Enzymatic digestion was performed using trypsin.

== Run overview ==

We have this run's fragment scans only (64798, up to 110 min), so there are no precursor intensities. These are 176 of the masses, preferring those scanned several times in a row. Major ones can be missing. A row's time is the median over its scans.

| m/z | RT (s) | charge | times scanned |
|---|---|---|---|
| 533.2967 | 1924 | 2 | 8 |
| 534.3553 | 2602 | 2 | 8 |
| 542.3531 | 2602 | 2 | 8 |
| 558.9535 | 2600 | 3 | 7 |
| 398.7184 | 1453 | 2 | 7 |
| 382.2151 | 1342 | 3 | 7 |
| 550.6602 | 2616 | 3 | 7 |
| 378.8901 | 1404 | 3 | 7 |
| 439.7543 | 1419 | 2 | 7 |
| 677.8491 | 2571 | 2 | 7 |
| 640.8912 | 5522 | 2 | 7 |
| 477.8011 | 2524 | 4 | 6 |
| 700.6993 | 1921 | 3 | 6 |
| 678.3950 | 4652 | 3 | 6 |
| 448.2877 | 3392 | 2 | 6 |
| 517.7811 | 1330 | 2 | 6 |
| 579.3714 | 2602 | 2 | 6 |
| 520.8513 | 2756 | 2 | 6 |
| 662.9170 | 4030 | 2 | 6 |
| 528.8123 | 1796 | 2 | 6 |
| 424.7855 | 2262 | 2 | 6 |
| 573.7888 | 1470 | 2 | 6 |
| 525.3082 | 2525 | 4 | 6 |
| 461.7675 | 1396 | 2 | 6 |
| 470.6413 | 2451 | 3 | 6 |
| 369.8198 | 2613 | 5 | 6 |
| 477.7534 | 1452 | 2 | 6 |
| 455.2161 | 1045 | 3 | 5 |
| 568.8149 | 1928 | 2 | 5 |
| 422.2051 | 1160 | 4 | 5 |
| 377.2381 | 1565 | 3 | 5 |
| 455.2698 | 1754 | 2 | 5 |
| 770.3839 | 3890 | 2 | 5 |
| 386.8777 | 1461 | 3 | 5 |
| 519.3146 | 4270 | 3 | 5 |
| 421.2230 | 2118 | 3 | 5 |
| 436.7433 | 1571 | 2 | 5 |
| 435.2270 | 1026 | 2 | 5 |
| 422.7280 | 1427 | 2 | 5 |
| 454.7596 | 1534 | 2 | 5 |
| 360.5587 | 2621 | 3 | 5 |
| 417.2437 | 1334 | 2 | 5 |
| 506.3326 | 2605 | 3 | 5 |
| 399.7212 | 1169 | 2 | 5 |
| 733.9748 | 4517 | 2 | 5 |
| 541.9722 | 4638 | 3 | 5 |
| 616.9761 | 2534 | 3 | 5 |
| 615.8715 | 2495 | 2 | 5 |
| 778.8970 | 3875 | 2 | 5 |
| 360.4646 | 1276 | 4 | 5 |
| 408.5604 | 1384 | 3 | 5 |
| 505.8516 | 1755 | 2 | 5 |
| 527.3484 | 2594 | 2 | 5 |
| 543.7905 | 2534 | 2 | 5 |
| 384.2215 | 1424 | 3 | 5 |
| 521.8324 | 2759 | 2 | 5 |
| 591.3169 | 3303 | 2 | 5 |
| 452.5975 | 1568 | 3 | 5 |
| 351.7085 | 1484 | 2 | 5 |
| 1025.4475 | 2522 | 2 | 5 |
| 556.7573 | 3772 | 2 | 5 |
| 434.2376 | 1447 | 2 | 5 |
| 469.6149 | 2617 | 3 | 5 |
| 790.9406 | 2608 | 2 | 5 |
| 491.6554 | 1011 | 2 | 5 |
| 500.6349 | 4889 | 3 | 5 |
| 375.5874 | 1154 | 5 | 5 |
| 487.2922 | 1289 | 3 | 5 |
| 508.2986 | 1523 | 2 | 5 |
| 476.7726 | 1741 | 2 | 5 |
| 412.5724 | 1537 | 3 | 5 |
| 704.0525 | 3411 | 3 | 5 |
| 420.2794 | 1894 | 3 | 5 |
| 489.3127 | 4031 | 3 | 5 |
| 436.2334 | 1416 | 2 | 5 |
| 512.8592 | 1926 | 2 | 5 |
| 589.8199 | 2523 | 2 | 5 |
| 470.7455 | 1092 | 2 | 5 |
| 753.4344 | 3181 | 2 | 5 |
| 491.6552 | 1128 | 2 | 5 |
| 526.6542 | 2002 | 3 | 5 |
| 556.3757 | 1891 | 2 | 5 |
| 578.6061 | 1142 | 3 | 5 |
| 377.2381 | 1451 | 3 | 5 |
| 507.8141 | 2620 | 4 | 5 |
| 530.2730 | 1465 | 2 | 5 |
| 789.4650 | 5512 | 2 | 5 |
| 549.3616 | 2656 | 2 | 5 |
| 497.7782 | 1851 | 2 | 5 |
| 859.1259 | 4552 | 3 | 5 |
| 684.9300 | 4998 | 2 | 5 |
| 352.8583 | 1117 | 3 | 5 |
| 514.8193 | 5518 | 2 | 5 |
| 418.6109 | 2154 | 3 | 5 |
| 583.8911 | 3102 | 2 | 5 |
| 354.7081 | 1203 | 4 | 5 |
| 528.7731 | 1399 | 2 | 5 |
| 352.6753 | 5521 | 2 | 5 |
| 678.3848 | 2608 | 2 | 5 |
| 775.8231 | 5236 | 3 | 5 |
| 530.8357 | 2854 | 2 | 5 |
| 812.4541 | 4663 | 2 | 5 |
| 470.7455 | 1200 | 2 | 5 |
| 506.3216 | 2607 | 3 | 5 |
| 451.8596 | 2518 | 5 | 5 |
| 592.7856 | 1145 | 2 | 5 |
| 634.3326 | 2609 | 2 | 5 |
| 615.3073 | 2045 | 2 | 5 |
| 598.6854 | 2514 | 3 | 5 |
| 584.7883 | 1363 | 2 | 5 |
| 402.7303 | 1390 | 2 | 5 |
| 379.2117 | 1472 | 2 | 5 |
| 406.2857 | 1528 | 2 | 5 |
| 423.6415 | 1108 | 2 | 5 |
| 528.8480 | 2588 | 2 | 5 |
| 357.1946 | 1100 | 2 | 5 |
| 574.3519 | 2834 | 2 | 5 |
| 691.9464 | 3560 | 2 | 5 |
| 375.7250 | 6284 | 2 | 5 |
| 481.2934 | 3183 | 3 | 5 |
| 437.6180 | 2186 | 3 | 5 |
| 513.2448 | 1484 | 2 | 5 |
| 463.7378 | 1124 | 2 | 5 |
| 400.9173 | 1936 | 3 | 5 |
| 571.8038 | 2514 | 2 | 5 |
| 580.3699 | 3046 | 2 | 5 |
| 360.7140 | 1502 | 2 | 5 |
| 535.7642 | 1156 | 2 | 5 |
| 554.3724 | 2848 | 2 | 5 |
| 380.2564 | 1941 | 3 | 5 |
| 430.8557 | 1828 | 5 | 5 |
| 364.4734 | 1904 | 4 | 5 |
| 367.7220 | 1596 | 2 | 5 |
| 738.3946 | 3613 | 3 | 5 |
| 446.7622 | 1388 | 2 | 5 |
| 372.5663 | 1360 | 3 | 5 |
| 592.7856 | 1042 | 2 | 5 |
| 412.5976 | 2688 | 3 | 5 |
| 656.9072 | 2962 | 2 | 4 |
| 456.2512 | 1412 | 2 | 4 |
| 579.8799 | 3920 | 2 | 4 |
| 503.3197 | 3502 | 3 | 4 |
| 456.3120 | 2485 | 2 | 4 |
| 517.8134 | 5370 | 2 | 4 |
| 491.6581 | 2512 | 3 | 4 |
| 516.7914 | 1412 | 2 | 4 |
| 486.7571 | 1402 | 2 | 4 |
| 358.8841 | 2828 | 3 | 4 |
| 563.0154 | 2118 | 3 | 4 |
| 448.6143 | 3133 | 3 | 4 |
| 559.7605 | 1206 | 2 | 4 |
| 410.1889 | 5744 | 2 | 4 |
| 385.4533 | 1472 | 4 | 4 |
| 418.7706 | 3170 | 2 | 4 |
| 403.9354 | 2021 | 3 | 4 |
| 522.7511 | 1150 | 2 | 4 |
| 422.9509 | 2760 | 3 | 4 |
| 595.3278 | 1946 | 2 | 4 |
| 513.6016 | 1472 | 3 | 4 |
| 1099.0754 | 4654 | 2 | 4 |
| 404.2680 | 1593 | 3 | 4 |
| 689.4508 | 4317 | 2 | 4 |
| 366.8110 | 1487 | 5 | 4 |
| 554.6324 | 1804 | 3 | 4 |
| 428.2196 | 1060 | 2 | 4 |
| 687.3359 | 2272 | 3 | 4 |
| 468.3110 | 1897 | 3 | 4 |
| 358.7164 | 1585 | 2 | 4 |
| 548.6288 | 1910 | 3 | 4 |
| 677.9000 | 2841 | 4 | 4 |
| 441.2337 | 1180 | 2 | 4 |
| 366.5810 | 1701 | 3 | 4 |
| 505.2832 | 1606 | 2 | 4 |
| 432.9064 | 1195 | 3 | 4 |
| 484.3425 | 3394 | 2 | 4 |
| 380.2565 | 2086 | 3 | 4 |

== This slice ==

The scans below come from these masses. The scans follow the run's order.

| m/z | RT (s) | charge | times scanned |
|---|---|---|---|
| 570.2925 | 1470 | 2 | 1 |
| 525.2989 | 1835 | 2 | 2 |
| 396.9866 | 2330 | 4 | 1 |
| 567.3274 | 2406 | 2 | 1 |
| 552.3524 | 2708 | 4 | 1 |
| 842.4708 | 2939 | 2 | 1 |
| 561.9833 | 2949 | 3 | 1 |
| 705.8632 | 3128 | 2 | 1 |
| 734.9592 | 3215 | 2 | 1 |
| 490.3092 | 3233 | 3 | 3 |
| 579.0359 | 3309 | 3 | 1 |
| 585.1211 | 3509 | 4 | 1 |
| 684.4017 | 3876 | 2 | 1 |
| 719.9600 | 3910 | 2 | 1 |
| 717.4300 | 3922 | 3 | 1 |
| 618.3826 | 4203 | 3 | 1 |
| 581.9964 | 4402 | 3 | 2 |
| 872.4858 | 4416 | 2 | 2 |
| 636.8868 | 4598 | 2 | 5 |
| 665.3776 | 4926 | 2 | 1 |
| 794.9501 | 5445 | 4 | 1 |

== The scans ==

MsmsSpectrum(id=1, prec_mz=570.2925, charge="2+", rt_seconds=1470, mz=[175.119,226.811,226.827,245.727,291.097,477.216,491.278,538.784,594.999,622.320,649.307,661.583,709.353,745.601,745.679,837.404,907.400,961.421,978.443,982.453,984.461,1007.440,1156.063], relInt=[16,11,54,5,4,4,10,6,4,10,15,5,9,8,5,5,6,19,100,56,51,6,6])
Labelled peaks: 175.119 y(1), 491.278 b(2), 622.320 b(3), 649.307 y(5), 709.353 b(4), 837.404 b(5)
Best hit: [TMTpro]-GEMSQQR
Estimated confidence: 0.85

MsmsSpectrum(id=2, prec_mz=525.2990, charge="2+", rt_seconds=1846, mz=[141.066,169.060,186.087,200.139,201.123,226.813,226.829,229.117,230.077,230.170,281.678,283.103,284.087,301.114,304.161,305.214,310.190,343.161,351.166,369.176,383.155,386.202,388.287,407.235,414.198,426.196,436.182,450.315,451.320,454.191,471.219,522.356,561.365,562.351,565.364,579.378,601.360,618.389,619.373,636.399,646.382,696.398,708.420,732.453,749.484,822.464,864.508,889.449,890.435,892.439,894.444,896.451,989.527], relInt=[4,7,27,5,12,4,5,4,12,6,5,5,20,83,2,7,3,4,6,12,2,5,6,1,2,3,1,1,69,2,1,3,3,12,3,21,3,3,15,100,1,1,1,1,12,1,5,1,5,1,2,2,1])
Labelled peaks: 169.060 b(2)-NH3, 186.087 b(2), 201.123 int(DL-CO), 229.117 int(DL), 230.077 int(ND), 283.103 b(3)-H2O, 284.087 b(3)-NH3, 301.114 b(3), 305.214 intact tag, 343.161 int(NDL), 386.202 a(4), 414.198 b(4), 451.320 y(1), 454.191 b(5)-NH3, 471.219 b(5), 561.365 y(2)-H2O, 562.351 y(2)-NH3, 579.378 y(2), 618.389 y(3)-H2O, 619.373 y(3)-NH3, 636.399 y(3), 732.453 y(4)-NH3, 749.484 y(4), 864.508 y(5)
Best hit: ANDLGQK[TMTpro]
Estimated confidence: 0.98

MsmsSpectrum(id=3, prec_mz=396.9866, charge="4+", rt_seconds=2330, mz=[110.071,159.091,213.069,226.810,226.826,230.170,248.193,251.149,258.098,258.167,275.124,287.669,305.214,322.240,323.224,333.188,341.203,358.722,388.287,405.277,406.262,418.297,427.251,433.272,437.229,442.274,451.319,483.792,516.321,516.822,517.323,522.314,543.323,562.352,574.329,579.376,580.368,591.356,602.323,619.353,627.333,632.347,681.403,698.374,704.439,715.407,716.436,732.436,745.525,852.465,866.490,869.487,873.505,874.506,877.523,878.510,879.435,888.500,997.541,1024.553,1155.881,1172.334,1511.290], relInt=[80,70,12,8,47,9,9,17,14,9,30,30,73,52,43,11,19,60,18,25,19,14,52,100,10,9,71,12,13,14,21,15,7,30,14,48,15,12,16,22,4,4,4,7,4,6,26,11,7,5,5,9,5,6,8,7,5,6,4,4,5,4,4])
Labelled peaks: 110.071 imm(H), 159.091 imm(W), 251.149 int(IH), 275.124 int(HH), 305.214 intact tag, 358.722 y(3) 2+, 405.277 a(1), 427.251 y(4) 2+, 433.272 b(1), 437.229 int(WIH), 451.319 y(1), 483.792 y(5) 2+, 562.352 y(2)-NH3, 579.376 y(2), 591.356 a(2), 602.323 b(2)-NH3, 619.353 b(2), 704.439 a(3), 715.407 b(3)-NH3, 716.436 y(3), 732.436 b(3), 852.465 b(4)-NH3, 869.487 b(4)
Best hit: [TMTpro]-QWIHHQK[TMTpro]
Estimated confidence: 0.99

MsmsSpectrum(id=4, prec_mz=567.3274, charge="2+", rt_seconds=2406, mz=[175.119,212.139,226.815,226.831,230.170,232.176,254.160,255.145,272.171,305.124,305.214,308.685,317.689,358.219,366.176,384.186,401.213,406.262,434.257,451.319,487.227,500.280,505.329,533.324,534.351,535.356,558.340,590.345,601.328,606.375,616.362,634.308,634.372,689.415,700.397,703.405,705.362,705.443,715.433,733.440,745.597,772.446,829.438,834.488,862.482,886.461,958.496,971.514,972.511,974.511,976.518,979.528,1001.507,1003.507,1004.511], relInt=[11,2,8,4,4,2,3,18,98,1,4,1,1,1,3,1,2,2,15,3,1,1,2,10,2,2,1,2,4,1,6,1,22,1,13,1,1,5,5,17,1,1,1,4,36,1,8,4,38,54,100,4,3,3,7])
Labelled peaks: 175.119 y(1), 254.160 y(2)-H2O, 255.145 y(2)-NH3, 272.171 y(2), 305.214 intact tag, 384.186 y(3)-NH3, 401.213 y(3), 406.262 a(1), 434.257 b(1), 500.280 y(4), 505.329 a(2), 533.324 b(2), 601.328 y(5), 606.375 a(3), 616.362 b(3)-H2O, 634.372 b(3), 700.397 y(6), 705.443 a(4), 715.433 b(4)-H2O, 733.440 b(4), 834.488 a(5), 862.482 b(5)
Best hit: [TMTpro]-EVTVEPR
Estimated confidence: 0.99

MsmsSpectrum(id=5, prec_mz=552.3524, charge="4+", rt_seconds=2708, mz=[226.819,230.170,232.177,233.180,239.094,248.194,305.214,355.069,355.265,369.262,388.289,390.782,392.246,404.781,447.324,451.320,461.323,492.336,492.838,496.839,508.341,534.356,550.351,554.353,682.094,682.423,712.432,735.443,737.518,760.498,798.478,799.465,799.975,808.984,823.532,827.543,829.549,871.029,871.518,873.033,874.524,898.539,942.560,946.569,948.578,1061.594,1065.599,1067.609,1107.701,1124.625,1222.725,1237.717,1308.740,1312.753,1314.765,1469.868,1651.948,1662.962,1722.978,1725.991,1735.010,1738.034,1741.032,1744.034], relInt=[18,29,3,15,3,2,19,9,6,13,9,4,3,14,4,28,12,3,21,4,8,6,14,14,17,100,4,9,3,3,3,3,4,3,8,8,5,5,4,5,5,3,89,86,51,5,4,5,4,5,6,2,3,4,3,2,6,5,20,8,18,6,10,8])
Labelled peaks: 305.214 intact tag, 369.262 b(1) 2+, 404.781 b(2) 2+, 451.320 y(1), 461.323 b(3) 2+, 492.838 y(3) 2+, 496.839 b(4) 2+, 550.351 y(4) 2+, 554.353 b(5) 2+, 735.443 y(8) 2+, 737.518 b(1), 1107.701 b(5), 1222.725 b(6), 1469.868 y(8)
Best hit: [TMTpro]-K[TMTpro]AIADDTK[TMTpro]K[TMTpro]
Estimated confidence: 0.99

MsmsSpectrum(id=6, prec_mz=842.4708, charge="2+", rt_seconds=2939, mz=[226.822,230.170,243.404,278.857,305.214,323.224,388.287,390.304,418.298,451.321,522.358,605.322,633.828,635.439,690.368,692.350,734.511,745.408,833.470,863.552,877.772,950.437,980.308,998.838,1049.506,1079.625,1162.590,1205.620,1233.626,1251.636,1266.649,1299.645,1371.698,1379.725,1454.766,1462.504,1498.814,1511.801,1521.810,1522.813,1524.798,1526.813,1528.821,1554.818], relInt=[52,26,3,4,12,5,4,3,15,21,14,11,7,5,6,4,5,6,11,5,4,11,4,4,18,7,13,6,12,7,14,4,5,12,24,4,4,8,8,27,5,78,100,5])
Labelled peaks: 305.214 intact tag, 451.321 y(1), 522.358 y(2), 605.322 b(3), 635.439 y(3), 692.350 b(4), 734.511 y(4), 833.470 prec-H2O 2+, 863.552 y(5), 950.437 b(6), 1049.506 b(7), 1079.625 y(7), 1162.590 b(8), 1233.626 b(9)
Best hit: [TMTpro]-GQDSEEVIAK[TMTpro]
Estimated confidence: 0.99

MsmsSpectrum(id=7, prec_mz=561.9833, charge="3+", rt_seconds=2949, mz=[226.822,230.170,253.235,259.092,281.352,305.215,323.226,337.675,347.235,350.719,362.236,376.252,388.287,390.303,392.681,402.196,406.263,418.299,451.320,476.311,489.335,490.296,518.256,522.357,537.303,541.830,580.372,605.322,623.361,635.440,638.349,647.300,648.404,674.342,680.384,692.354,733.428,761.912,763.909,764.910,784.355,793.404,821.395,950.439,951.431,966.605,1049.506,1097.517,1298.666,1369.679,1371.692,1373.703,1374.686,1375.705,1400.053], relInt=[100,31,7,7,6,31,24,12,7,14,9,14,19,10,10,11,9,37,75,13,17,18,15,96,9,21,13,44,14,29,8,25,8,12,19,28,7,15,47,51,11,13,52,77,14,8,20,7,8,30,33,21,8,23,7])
The same neutral mass as scan 6, in a different charge state and at about the same time. Recurring here: that scan's b(3), b(4), b(6), b(7), y(1), y(2) and y(3).
Labelled peaks: 305.215 intact tag, 362.236 b(1), 451.320 y(1), 490.296 b(2), 522.357 y(2), 605.322 b(3), 635.440 y(3), 674.342 b(4)-H2O, 692.354 b(4), 793.404 a(5), 821.395 b(5), 950.439 b(6), 1049.506 b(7)
Best hit: [TMTpro]-GQDSEEVIAK[TMTpro]
Estimated confidence: 0.99

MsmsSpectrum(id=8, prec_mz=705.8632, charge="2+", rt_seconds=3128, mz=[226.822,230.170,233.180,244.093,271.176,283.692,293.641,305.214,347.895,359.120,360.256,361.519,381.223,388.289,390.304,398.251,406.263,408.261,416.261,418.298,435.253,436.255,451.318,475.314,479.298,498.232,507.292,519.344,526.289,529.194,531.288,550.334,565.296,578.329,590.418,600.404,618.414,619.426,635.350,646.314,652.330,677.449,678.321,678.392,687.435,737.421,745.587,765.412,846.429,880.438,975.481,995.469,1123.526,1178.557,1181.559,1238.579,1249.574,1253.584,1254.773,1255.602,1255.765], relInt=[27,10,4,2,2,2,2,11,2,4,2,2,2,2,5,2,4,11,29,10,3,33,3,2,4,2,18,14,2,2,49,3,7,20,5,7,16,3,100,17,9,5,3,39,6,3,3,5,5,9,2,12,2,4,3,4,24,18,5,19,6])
Labelled peaks: 271.176 y(2)-NH3, 305.214 intact tag, 359.120 int(N[Deamidated]DQ), 398.251 y(3)-H2O, 408.261 a(1), 416.261 y(3), 436.255 b(1), 531.288 y(4), 565.296 b(2), 646.314 y(5), 652.330 b(3), 737.421 a(4), 765.412 b(4), 846.429 y(7), 880.438 b(5), 975.481 y(8), 995.469 b(6), 1123.526 b(7)
Best hit: [TMTpro]-MESIN[Deamidated]DQIR
Estimated confidence: 0.99

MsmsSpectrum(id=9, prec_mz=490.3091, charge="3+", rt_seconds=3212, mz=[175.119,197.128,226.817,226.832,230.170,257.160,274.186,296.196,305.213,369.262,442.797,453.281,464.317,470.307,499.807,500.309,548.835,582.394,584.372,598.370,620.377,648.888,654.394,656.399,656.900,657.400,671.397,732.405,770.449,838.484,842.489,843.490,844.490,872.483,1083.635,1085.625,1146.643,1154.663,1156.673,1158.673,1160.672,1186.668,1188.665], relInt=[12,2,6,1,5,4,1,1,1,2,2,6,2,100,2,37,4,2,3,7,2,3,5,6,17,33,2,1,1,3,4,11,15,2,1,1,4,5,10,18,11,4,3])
Labelled peaks: 175.119 y(1), 197.128 int(PV), 257.160 y(2)-NH3, 274.186 y(2), 296.196 int(PVV), 305.213 intact tag, 369.262 b(1) 2+, 442.797 b(2) 2+, 453.281 y(4)-NH3, 470.307 y(4), 500.309 b(3) 2+, 548.835 b(4) 2+, 598.370 b(5) 2+, 732.405 y(6)
Best hit: [TMTpro]-K[TMTpro]FDPVVR
Estimated confidence: 0.99

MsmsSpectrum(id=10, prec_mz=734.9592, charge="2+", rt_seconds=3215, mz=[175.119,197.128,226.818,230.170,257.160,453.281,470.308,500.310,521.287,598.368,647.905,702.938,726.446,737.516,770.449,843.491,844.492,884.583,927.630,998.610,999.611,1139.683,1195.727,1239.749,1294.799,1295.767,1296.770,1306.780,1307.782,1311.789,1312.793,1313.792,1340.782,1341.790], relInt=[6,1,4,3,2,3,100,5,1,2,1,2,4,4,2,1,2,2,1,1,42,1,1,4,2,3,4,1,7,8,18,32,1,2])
Same neutral mass as scan 9, at another charge and at about the same time. Shared peaks include that scan's b(5) 2+, y(1) and y(4).
Labelled peaks: 175.119 y(1), 197.128 int(PV), 257.160 y(2)-NH3, 453.281 y(4)-NH3, 470.308 y(4), 598.368 b(5) 2+, 647.905 b(6) 2+, 726.446 prec-NH3 2+, 737.516 b(1), 884.583 b(2), 999.611 b(3), 1195.727 b(5), 1294.799 b(6)
Best hit: [TMTpro]-K[TMTpro]FDPVVR
Estimated confidence: 0.95

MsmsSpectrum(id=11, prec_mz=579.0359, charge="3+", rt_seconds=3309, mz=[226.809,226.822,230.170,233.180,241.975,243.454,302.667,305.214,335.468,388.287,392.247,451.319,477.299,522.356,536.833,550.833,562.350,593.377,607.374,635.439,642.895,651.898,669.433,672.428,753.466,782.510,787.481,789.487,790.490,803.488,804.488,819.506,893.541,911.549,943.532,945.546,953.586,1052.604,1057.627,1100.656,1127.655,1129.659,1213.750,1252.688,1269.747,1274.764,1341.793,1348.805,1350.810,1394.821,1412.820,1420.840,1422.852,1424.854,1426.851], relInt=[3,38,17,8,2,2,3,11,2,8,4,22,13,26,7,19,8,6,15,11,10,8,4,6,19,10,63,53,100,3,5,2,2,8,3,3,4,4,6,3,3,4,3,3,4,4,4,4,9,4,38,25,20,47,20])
Labelled peaks: 305.214 intact tag, 392.247 b(1), 451.319 y(1), 477.299 b(3) 2+, 522.356 y(2), 550.833 b(4) 2+, 607.374 b(5) 2+, 635.439 y(3), 642.895 b(6) 2+, 672.428 y(6) 2+, 782.510 y(4), 893.541 y(5)-H2O, 911.549 y(5), 953.586 b(3), 1100.656 b(4), 1213.750 b(5)
Best hit: [TMTpro]-SK[TMTpro]EFIAK[TMTpro]
Estimated confidence: 0.99

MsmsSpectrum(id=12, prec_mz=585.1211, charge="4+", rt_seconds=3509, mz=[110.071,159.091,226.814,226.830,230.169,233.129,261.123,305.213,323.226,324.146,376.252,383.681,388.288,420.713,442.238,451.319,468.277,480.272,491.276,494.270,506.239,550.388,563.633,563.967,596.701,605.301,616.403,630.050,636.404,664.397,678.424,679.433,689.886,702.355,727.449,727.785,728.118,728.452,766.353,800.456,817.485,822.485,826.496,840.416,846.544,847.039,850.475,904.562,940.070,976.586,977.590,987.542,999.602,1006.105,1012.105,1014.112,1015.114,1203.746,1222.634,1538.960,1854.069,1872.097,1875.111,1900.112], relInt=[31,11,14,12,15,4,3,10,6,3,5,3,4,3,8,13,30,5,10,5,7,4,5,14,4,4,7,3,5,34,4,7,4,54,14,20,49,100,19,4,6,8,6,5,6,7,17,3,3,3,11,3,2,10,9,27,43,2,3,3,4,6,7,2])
Labelled peaks: 305.213 intact tag, 376.252 b(1), 451.319 y(1), 491.276 b(2), 550.388 y(2), 596.701 b(8) 3+, 616.403 y(8) 3+, 679.433 y(3), 826.496 y(4)
Best hit: [TMTpro]-ADGK[TMTpro]VK[TMTpro]FEVK[TMTpro]
Estimated confidence: 0.90

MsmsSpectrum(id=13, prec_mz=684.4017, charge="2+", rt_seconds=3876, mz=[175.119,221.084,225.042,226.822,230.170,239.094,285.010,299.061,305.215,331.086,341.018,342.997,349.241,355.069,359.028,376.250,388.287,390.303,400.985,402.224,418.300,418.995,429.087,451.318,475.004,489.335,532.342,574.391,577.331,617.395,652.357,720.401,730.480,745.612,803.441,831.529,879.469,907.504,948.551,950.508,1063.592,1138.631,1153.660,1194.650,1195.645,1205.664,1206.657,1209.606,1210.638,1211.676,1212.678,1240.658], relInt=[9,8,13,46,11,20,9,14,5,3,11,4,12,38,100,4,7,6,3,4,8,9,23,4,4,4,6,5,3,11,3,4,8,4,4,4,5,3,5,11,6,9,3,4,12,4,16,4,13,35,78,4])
Labelled peaks: 175.119 y(1), 305.215 intact tag, 390.303 a(1), 418.300 b(1), 489.335 b(2), 617.395 b(3), 730.480 b(4), 831.529 b(5), 879.469 y(7), 950.508 y(8)
Best hit: [TMTpro]-LAQITQYAR
Estimated confidence: 0.90

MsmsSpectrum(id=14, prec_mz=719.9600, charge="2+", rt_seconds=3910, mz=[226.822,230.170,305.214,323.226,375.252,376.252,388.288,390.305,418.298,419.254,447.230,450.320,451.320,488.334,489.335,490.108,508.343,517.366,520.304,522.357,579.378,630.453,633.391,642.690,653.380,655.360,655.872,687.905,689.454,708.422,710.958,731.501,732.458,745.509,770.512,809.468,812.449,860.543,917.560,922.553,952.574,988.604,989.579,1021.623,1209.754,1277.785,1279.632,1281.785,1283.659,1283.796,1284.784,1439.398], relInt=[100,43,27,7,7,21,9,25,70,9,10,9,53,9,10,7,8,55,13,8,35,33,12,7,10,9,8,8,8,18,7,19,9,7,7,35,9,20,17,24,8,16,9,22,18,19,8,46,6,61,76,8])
Labelled peaks: 305.214 intact tag, 390.305 a(1), 418.298 b(1), 451.320 y(1), 517.366 b(2), 522.357 y(2), 579.378 y(3), 630.453 b(3), 708.422 y(4), 710.958 prec-H2O 2+, 731.501 b(4), 809.468 y(5), 860.543 b(5), 917.560 b(6), 922.553 y(6), 988.604 b(7), 1021.623 y(7)
Best hit: [TMTpro]-LVLTEGAK[TMTpro]
Estimated confidence: 0.99

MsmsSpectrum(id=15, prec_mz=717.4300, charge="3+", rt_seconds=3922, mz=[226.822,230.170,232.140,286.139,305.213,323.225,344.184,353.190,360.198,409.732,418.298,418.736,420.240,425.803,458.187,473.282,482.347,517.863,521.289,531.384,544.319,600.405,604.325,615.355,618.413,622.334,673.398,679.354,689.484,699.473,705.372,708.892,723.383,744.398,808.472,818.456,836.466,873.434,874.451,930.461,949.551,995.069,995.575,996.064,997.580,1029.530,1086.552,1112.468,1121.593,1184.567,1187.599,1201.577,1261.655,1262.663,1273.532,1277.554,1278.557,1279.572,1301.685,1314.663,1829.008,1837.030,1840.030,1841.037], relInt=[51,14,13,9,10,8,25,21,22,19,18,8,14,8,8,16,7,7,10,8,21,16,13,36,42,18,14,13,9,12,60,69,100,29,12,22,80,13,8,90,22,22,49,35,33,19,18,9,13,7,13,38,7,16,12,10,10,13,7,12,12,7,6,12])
Labelled peaks: 305.213 intact tag, 418.298 b(1), 425.803 b(2) 2+, 482.347 b(3) 2+, 517.863 b(4) 2+, 673.398 y(7), 1187.599 y(12)
Best hit: [TMTpro]-LK[TMTpro]LAENAEGAGTVLR
Estimated confidence: 0.50
Probable second peptide in the scan: [TMTpro]-DTTTIIDGVGEEAAIQGR/3 at m/z 717.38, with 232.140 y(2), 360.198 y(3), 473.282 y(4), 521.289 b(2), 544.319 y(5), 615.355 y(6), 622.334 b(3), 723.383 b(4), 744.398 y(7), 836.466 b(5), 930.461 y(9), 949.551 b(6), 1029.530 y(10), 1086.552 y(11), 1121.593 b(8), 1201.577 y(12), 1314.663 y(13)

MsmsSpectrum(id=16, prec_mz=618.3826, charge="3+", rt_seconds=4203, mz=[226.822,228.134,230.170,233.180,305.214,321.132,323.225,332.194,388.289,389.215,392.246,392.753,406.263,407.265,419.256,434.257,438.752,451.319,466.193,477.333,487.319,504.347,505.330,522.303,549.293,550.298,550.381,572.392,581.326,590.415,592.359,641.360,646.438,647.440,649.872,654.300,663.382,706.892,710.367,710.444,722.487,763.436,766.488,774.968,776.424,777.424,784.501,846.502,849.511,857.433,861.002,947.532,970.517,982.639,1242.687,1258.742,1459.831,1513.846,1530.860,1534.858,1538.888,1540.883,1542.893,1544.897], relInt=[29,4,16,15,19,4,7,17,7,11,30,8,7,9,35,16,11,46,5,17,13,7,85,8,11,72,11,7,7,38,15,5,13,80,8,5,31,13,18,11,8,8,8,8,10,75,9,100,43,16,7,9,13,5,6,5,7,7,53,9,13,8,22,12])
Labelled peaks: 305.214 intact tag, 406.263 a(1), 434.257 b(1), 451.319 y(1), 572.392 y(4) 2+, 581.326 b(2), 710.367 b(3), 710.444 y(6) 2+, 857.433 b(4), 970.517 b(5)
Best hit: [TMTpro]-EFEFIK[TMTpro]K[TMTpro]
Estimated confidence: 0.90

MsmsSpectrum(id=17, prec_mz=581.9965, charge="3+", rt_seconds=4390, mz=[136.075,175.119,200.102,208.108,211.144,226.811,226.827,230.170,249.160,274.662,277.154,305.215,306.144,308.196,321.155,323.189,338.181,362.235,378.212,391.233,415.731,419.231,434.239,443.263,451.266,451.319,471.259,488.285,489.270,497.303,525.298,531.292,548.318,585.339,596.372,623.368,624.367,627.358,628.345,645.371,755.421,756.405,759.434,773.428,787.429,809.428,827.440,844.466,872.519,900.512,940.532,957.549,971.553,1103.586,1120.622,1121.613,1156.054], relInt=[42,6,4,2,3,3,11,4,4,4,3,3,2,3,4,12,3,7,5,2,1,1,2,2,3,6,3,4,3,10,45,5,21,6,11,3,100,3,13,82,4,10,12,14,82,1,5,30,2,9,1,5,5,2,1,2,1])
Labelled peaks: 136.075 imm(Y), 175.119 y(1), 200.102 int(AQ), 211.144 int(PL), 249.160 int(YI-CO), 274.662 y(4) 2+, 277.154 int(YI), 305.215 intact tag, 308.196 int(PPL), 321.155 y(2)-NH3, 323.189 y(5) 2+, 338.181 y(2), 362.235 b(1), 434.239 y(3)-NH3, 451.266 y(3), 471.259 int(PPLY), 497.303 a(2), 525.298 b(2), 531.292 y(4)-NH3, 548.318 y(4), 596.372 a(3), 624.367 b(3), 628.345 y(5)-NH3, 645.371 y(5), 756.405 y(6)-NH3, 759.434 a(4), 773.428 y(6), 787.429 b(4), 827.440 y(7)-NH3, 844.466 y(7), 872.519 a(5), 900.512 b(5), 957.549 y(8), 971.553 b(6), 1103.586 y(9)-NH3, 1120.622 y(9)
Best hit: [TMTpro]-GYVYIAQPPLYR
Estimated confidence: 0.99

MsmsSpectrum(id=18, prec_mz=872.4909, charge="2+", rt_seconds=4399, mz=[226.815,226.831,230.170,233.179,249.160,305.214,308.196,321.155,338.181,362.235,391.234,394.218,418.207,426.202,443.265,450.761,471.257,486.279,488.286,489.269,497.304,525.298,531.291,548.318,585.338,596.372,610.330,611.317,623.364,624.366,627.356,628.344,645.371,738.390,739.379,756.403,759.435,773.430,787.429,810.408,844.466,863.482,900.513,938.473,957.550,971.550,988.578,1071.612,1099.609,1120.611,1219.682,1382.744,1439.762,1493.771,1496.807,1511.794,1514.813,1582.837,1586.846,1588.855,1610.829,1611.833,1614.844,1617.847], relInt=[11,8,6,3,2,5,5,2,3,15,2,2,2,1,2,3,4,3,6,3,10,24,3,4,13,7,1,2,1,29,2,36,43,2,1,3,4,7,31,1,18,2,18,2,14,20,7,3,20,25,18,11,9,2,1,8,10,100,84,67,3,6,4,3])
The same neutral mass as scan 17, in a different charge state and at about the same time. Recurring here: that scan's b(6), y(2), y(4), y(5), y(6), y(7), y(8) and y(9).
Labelled peaks: 305.214 intact tag, 308.196 int(PPL), 321.155 y(2)-NH3, 338.181 y(2), 362.235 b(1), 426.202 int(YVY), 471.257 int(PPLY), 497.304 a(2), 525.298 b(2), 531.291 y(4)-NH3, 548.318 y(4), 596.372 a(3), 624.366 b(3), 628.344 y(5)-NH3, 645.371 y(5), 756.403 y(6)-NH3, 759.435 a(4), 773.430 y(6), 787.429 b(4), 844.466 y(7), 863.482 prec-H2O 2+, 900.513 b(5), 957.550 y(8), 971.550 b(6), 1071.612 a(7), 1099.609 b(7), 1120.611 y(9), 1219.682 y(10), 1382.744 y(11)
Best hit: [TMTpro]-GYVYIAQPPLYR
Estimated confidence: 0.99

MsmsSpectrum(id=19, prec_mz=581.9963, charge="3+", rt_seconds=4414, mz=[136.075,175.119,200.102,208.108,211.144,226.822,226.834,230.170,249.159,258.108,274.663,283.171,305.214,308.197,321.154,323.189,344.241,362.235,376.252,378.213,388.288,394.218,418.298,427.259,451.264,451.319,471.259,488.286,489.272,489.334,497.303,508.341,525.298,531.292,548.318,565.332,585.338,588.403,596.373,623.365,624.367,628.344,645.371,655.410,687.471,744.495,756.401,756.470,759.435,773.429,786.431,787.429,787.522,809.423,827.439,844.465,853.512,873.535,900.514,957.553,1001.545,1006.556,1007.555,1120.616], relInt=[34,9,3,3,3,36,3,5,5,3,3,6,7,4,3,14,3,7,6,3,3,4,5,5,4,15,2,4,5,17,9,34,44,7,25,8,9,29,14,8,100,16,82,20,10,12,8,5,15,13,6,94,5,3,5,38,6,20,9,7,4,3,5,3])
Same neutral mass as scan 18, at another charge and at about the same time. Recurring here: scan 18's b(4), b(5), y(4), y(5), y(6), y(7), y(8) and y(9).
Labelled peaks: 136.075 imm(Y), 175.119 y(1), 200.102 int(AQ), 211.144 int(PL), 274.663 y(4) 2+, 305.214 intact tag, 308.197 int(PPL), 321.154 y(2)-NH3, 323.189 y(5) 2+, 362.235 b(1), 451.264 y(3), 471.259 int(PPLY), 497.303 a(2), 525.298 b(2), 531.292 y(4)-NH3, 548.318 y(4), 596.373 a(3), 624.367 b(3), 628.344 y(5)-NH3, 645.371 y(5), 756.401 y(6)-NH3, 759.435 a(4), 773.429 y(6), 787.429 b(4), 827.439 y(7)-NH3, 844.465 y(7), 900.514 b(5), 957.553 y(8), 1120.616 y(9)
Best hit: [TMTpro]-GYVYIAQPPLYR
Estimated confidence: 0.99

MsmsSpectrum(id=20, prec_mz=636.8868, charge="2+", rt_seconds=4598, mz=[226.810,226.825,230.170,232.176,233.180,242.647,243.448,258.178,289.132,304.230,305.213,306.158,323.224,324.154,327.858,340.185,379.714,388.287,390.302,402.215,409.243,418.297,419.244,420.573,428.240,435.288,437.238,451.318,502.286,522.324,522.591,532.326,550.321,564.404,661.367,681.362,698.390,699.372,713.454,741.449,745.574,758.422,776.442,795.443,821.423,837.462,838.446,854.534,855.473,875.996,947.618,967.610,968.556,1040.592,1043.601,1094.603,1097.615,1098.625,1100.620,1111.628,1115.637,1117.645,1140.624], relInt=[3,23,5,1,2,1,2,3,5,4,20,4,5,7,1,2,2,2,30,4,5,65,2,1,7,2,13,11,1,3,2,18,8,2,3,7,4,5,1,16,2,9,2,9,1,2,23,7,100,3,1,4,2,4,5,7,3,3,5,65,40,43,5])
Labelled peaks: 289.132 y(2)-NH3, 305.213 intact tag, 306.158 y(2), 324.154 int(PPE), 340.185 int(PEI), 379.714 y(6) 2+, 390.302 a(1), 402.215 y(3)-NH3, 418.297 b(1), 419.244 y(3), 428.240 y(7) 2+, 437.238 int(PPEI), 532.326 y(4), 550.321 int(PPEIL), 661.367 y(5), 681.362 int(PPEILM), 713.454 a(4), 741.449 b(4), 758.422 y(6), 837.462 y(7)-H2O, 838.446 y(7)-NH3, 854.534 b(5), 855.473 y(7), 967.610 b(6)
Best hit: [TMTpro]-IPPEILMR
Estimated confidence: 0.99

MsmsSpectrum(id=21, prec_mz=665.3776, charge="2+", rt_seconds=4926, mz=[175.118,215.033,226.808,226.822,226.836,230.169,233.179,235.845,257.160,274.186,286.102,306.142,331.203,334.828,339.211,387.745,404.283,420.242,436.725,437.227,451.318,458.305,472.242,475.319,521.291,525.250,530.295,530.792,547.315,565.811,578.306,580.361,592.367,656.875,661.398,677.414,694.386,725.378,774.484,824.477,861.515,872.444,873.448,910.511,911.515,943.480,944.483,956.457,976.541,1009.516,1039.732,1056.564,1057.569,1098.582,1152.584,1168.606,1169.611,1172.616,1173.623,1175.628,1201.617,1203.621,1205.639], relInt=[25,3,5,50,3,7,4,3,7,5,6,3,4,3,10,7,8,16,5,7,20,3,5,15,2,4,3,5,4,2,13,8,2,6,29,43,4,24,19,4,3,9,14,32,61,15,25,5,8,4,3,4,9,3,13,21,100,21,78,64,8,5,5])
Labelled peaks: 175.118 y(1), 257.160 y(2)-NH3, 274.186 y(2), 420.242 b(1), 458.305 y(4), 578.306 b(3), 725.378 b(4), 872.444 b(5), 910.511 y(8), 943.480 b(6), 1056.564 b(7)
Best hit: [TMTpro]-DSAFFALVR
Estimated confidence: 0.99
Probable second peptide in the scan: [TMTpro]-VAWLSDTAGLPEK[TMTpro]/3 at m/z 665.72, with 451.318 y(1), 475.319 b(2), 580.361 y(2), 661.398 b(3), 677.414 y(3), 774.484 b(4), 861.515 b(5), 976.541 b(6), 1205.639 b(9)

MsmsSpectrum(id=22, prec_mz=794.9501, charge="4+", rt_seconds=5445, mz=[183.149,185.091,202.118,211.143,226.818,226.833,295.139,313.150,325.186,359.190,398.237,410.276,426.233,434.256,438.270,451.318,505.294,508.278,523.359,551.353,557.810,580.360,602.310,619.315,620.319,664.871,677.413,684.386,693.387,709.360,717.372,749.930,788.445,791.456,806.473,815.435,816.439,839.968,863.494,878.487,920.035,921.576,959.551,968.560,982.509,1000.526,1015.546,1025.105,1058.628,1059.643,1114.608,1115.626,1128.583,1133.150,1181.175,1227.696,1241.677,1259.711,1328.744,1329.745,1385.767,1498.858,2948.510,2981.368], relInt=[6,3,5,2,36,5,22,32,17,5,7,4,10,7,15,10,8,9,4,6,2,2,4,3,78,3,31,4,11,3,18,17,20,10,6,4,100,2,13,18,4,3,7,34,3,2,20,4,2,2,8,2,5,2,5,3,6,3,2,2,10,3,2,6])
Labelled peaks: 183.149 int(LP-CO), 185.091 int(PS), 211.143 int(LP), 295.139 int(PSQ-H2O), 313.150 int(PSQ), 325.186 int(PLN), 398.237 int(NLIG), 426.233 int(PSQL), 434.256 b(1), 438.270 int(LPLN), 451.318 y(1), 505.294 b(2), 508.278 y(6) 2+, 551.353 int(PLNLI), 557.810 y(7) 2+, 580.360 y(2), 602.310 b(3)-H2O, 620.319 b(3), 664.871 y(9) 2+, 677.413 y(3), 684.386 y(10)-H2O 2+, 693.387 y(10) 2+, 717.372 b(4), 749.930 y(11) 2+, 788.445 a(5), 791.456 y(4), 806.473 y(12) 2+, 816.439 b(5), 863.494 y(13) 2+, 878.487 y(5), 920.035 y(14) 2+, 959.551 y(15)-H2O 2+, 968.560 y(15) 2+, 982.509 b(7)-H2O, 1000.526 b(7), 1015.546 y(6), 1025.105 y(16) 2+, 1114.608 y(7), 1128.583 b(8), 1181.175 y(19) 2+, 1227.696 y(8), 1241.677 b(9), 1328.744 y(9), 1329.745 y(9) iso1, 1385.767 y(10), 1498.858 y(11)
Best hit: [TMTpro]-EADPVPSQLPLNLIGTLVHSNPEK[TMTpro]
Estimated confidence: 0.99

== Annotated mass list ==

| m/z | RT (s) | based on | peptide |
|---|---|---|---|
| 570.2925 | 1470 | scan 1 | [TMTpro]-GEMSQQR |
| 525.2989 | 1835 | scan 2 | ANDLGQK[TMTpro] |
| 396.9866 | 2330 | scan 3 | [TMTpro]-QWIHHQK[TMTpro] |
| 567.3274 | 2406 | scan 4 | [TMTpro]-EVTVEPR |
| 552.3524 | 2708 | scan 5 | [TMTpro]-K[TMTpro]AIADDTK[TMTpro]K[TMTpro] |
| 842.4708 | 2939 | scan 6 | [TMTpro]-GQDSEEVIAK[TMTpro] |
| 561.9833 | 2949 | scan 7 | [TMTpro]-GQDSEEVIAK[TMTpro] |
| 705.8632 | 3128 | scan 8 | [TMTpro]-MESIN[Deamidated]DQIR |
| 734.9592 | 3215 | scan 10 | [TMTpro]-K[TMTpro]FDPVVR |
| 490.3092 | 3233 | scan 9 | [TMTpro]-K[TMTpro]FDPVVR |
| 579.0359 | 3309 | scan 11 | [TMTpro]-SK[TMTpro]EFIAK[TMTpro] |
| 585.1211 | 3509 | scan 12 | [TMTpro]-ADGK[TMTpro]VK[TMTpro]FEVK[TMTpro] |
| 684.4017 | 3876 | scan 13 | [TMTpro]-LAQITQYAR |
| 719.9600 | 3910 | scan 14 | [TMTpro]-LVLTEGAK[TMTpro] |
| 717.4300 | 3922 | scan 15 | [TMTpro]-LK[TMTpro]LAENAEGAGTVLR (only a guess) |
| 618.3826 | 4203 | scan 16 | [TMTpro]-EFEFIK[TMTpro]K[TMTpro] |
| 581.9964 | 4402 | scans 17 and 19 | [TMTpro]-GYVYIAQPPLYR |
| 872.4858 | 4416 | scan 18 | [TMTpro]-GYVYIAQPPLYR |
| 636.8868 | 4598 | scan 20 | [TMTpro]-IPPEILMR |
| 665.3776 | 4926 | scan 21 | [TMTpro]-DSAFFALVR |
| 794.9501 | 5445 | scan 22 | [TMTpro]-EADPVPSQLPLNLIGTLVHSNPEK[TMTpro] |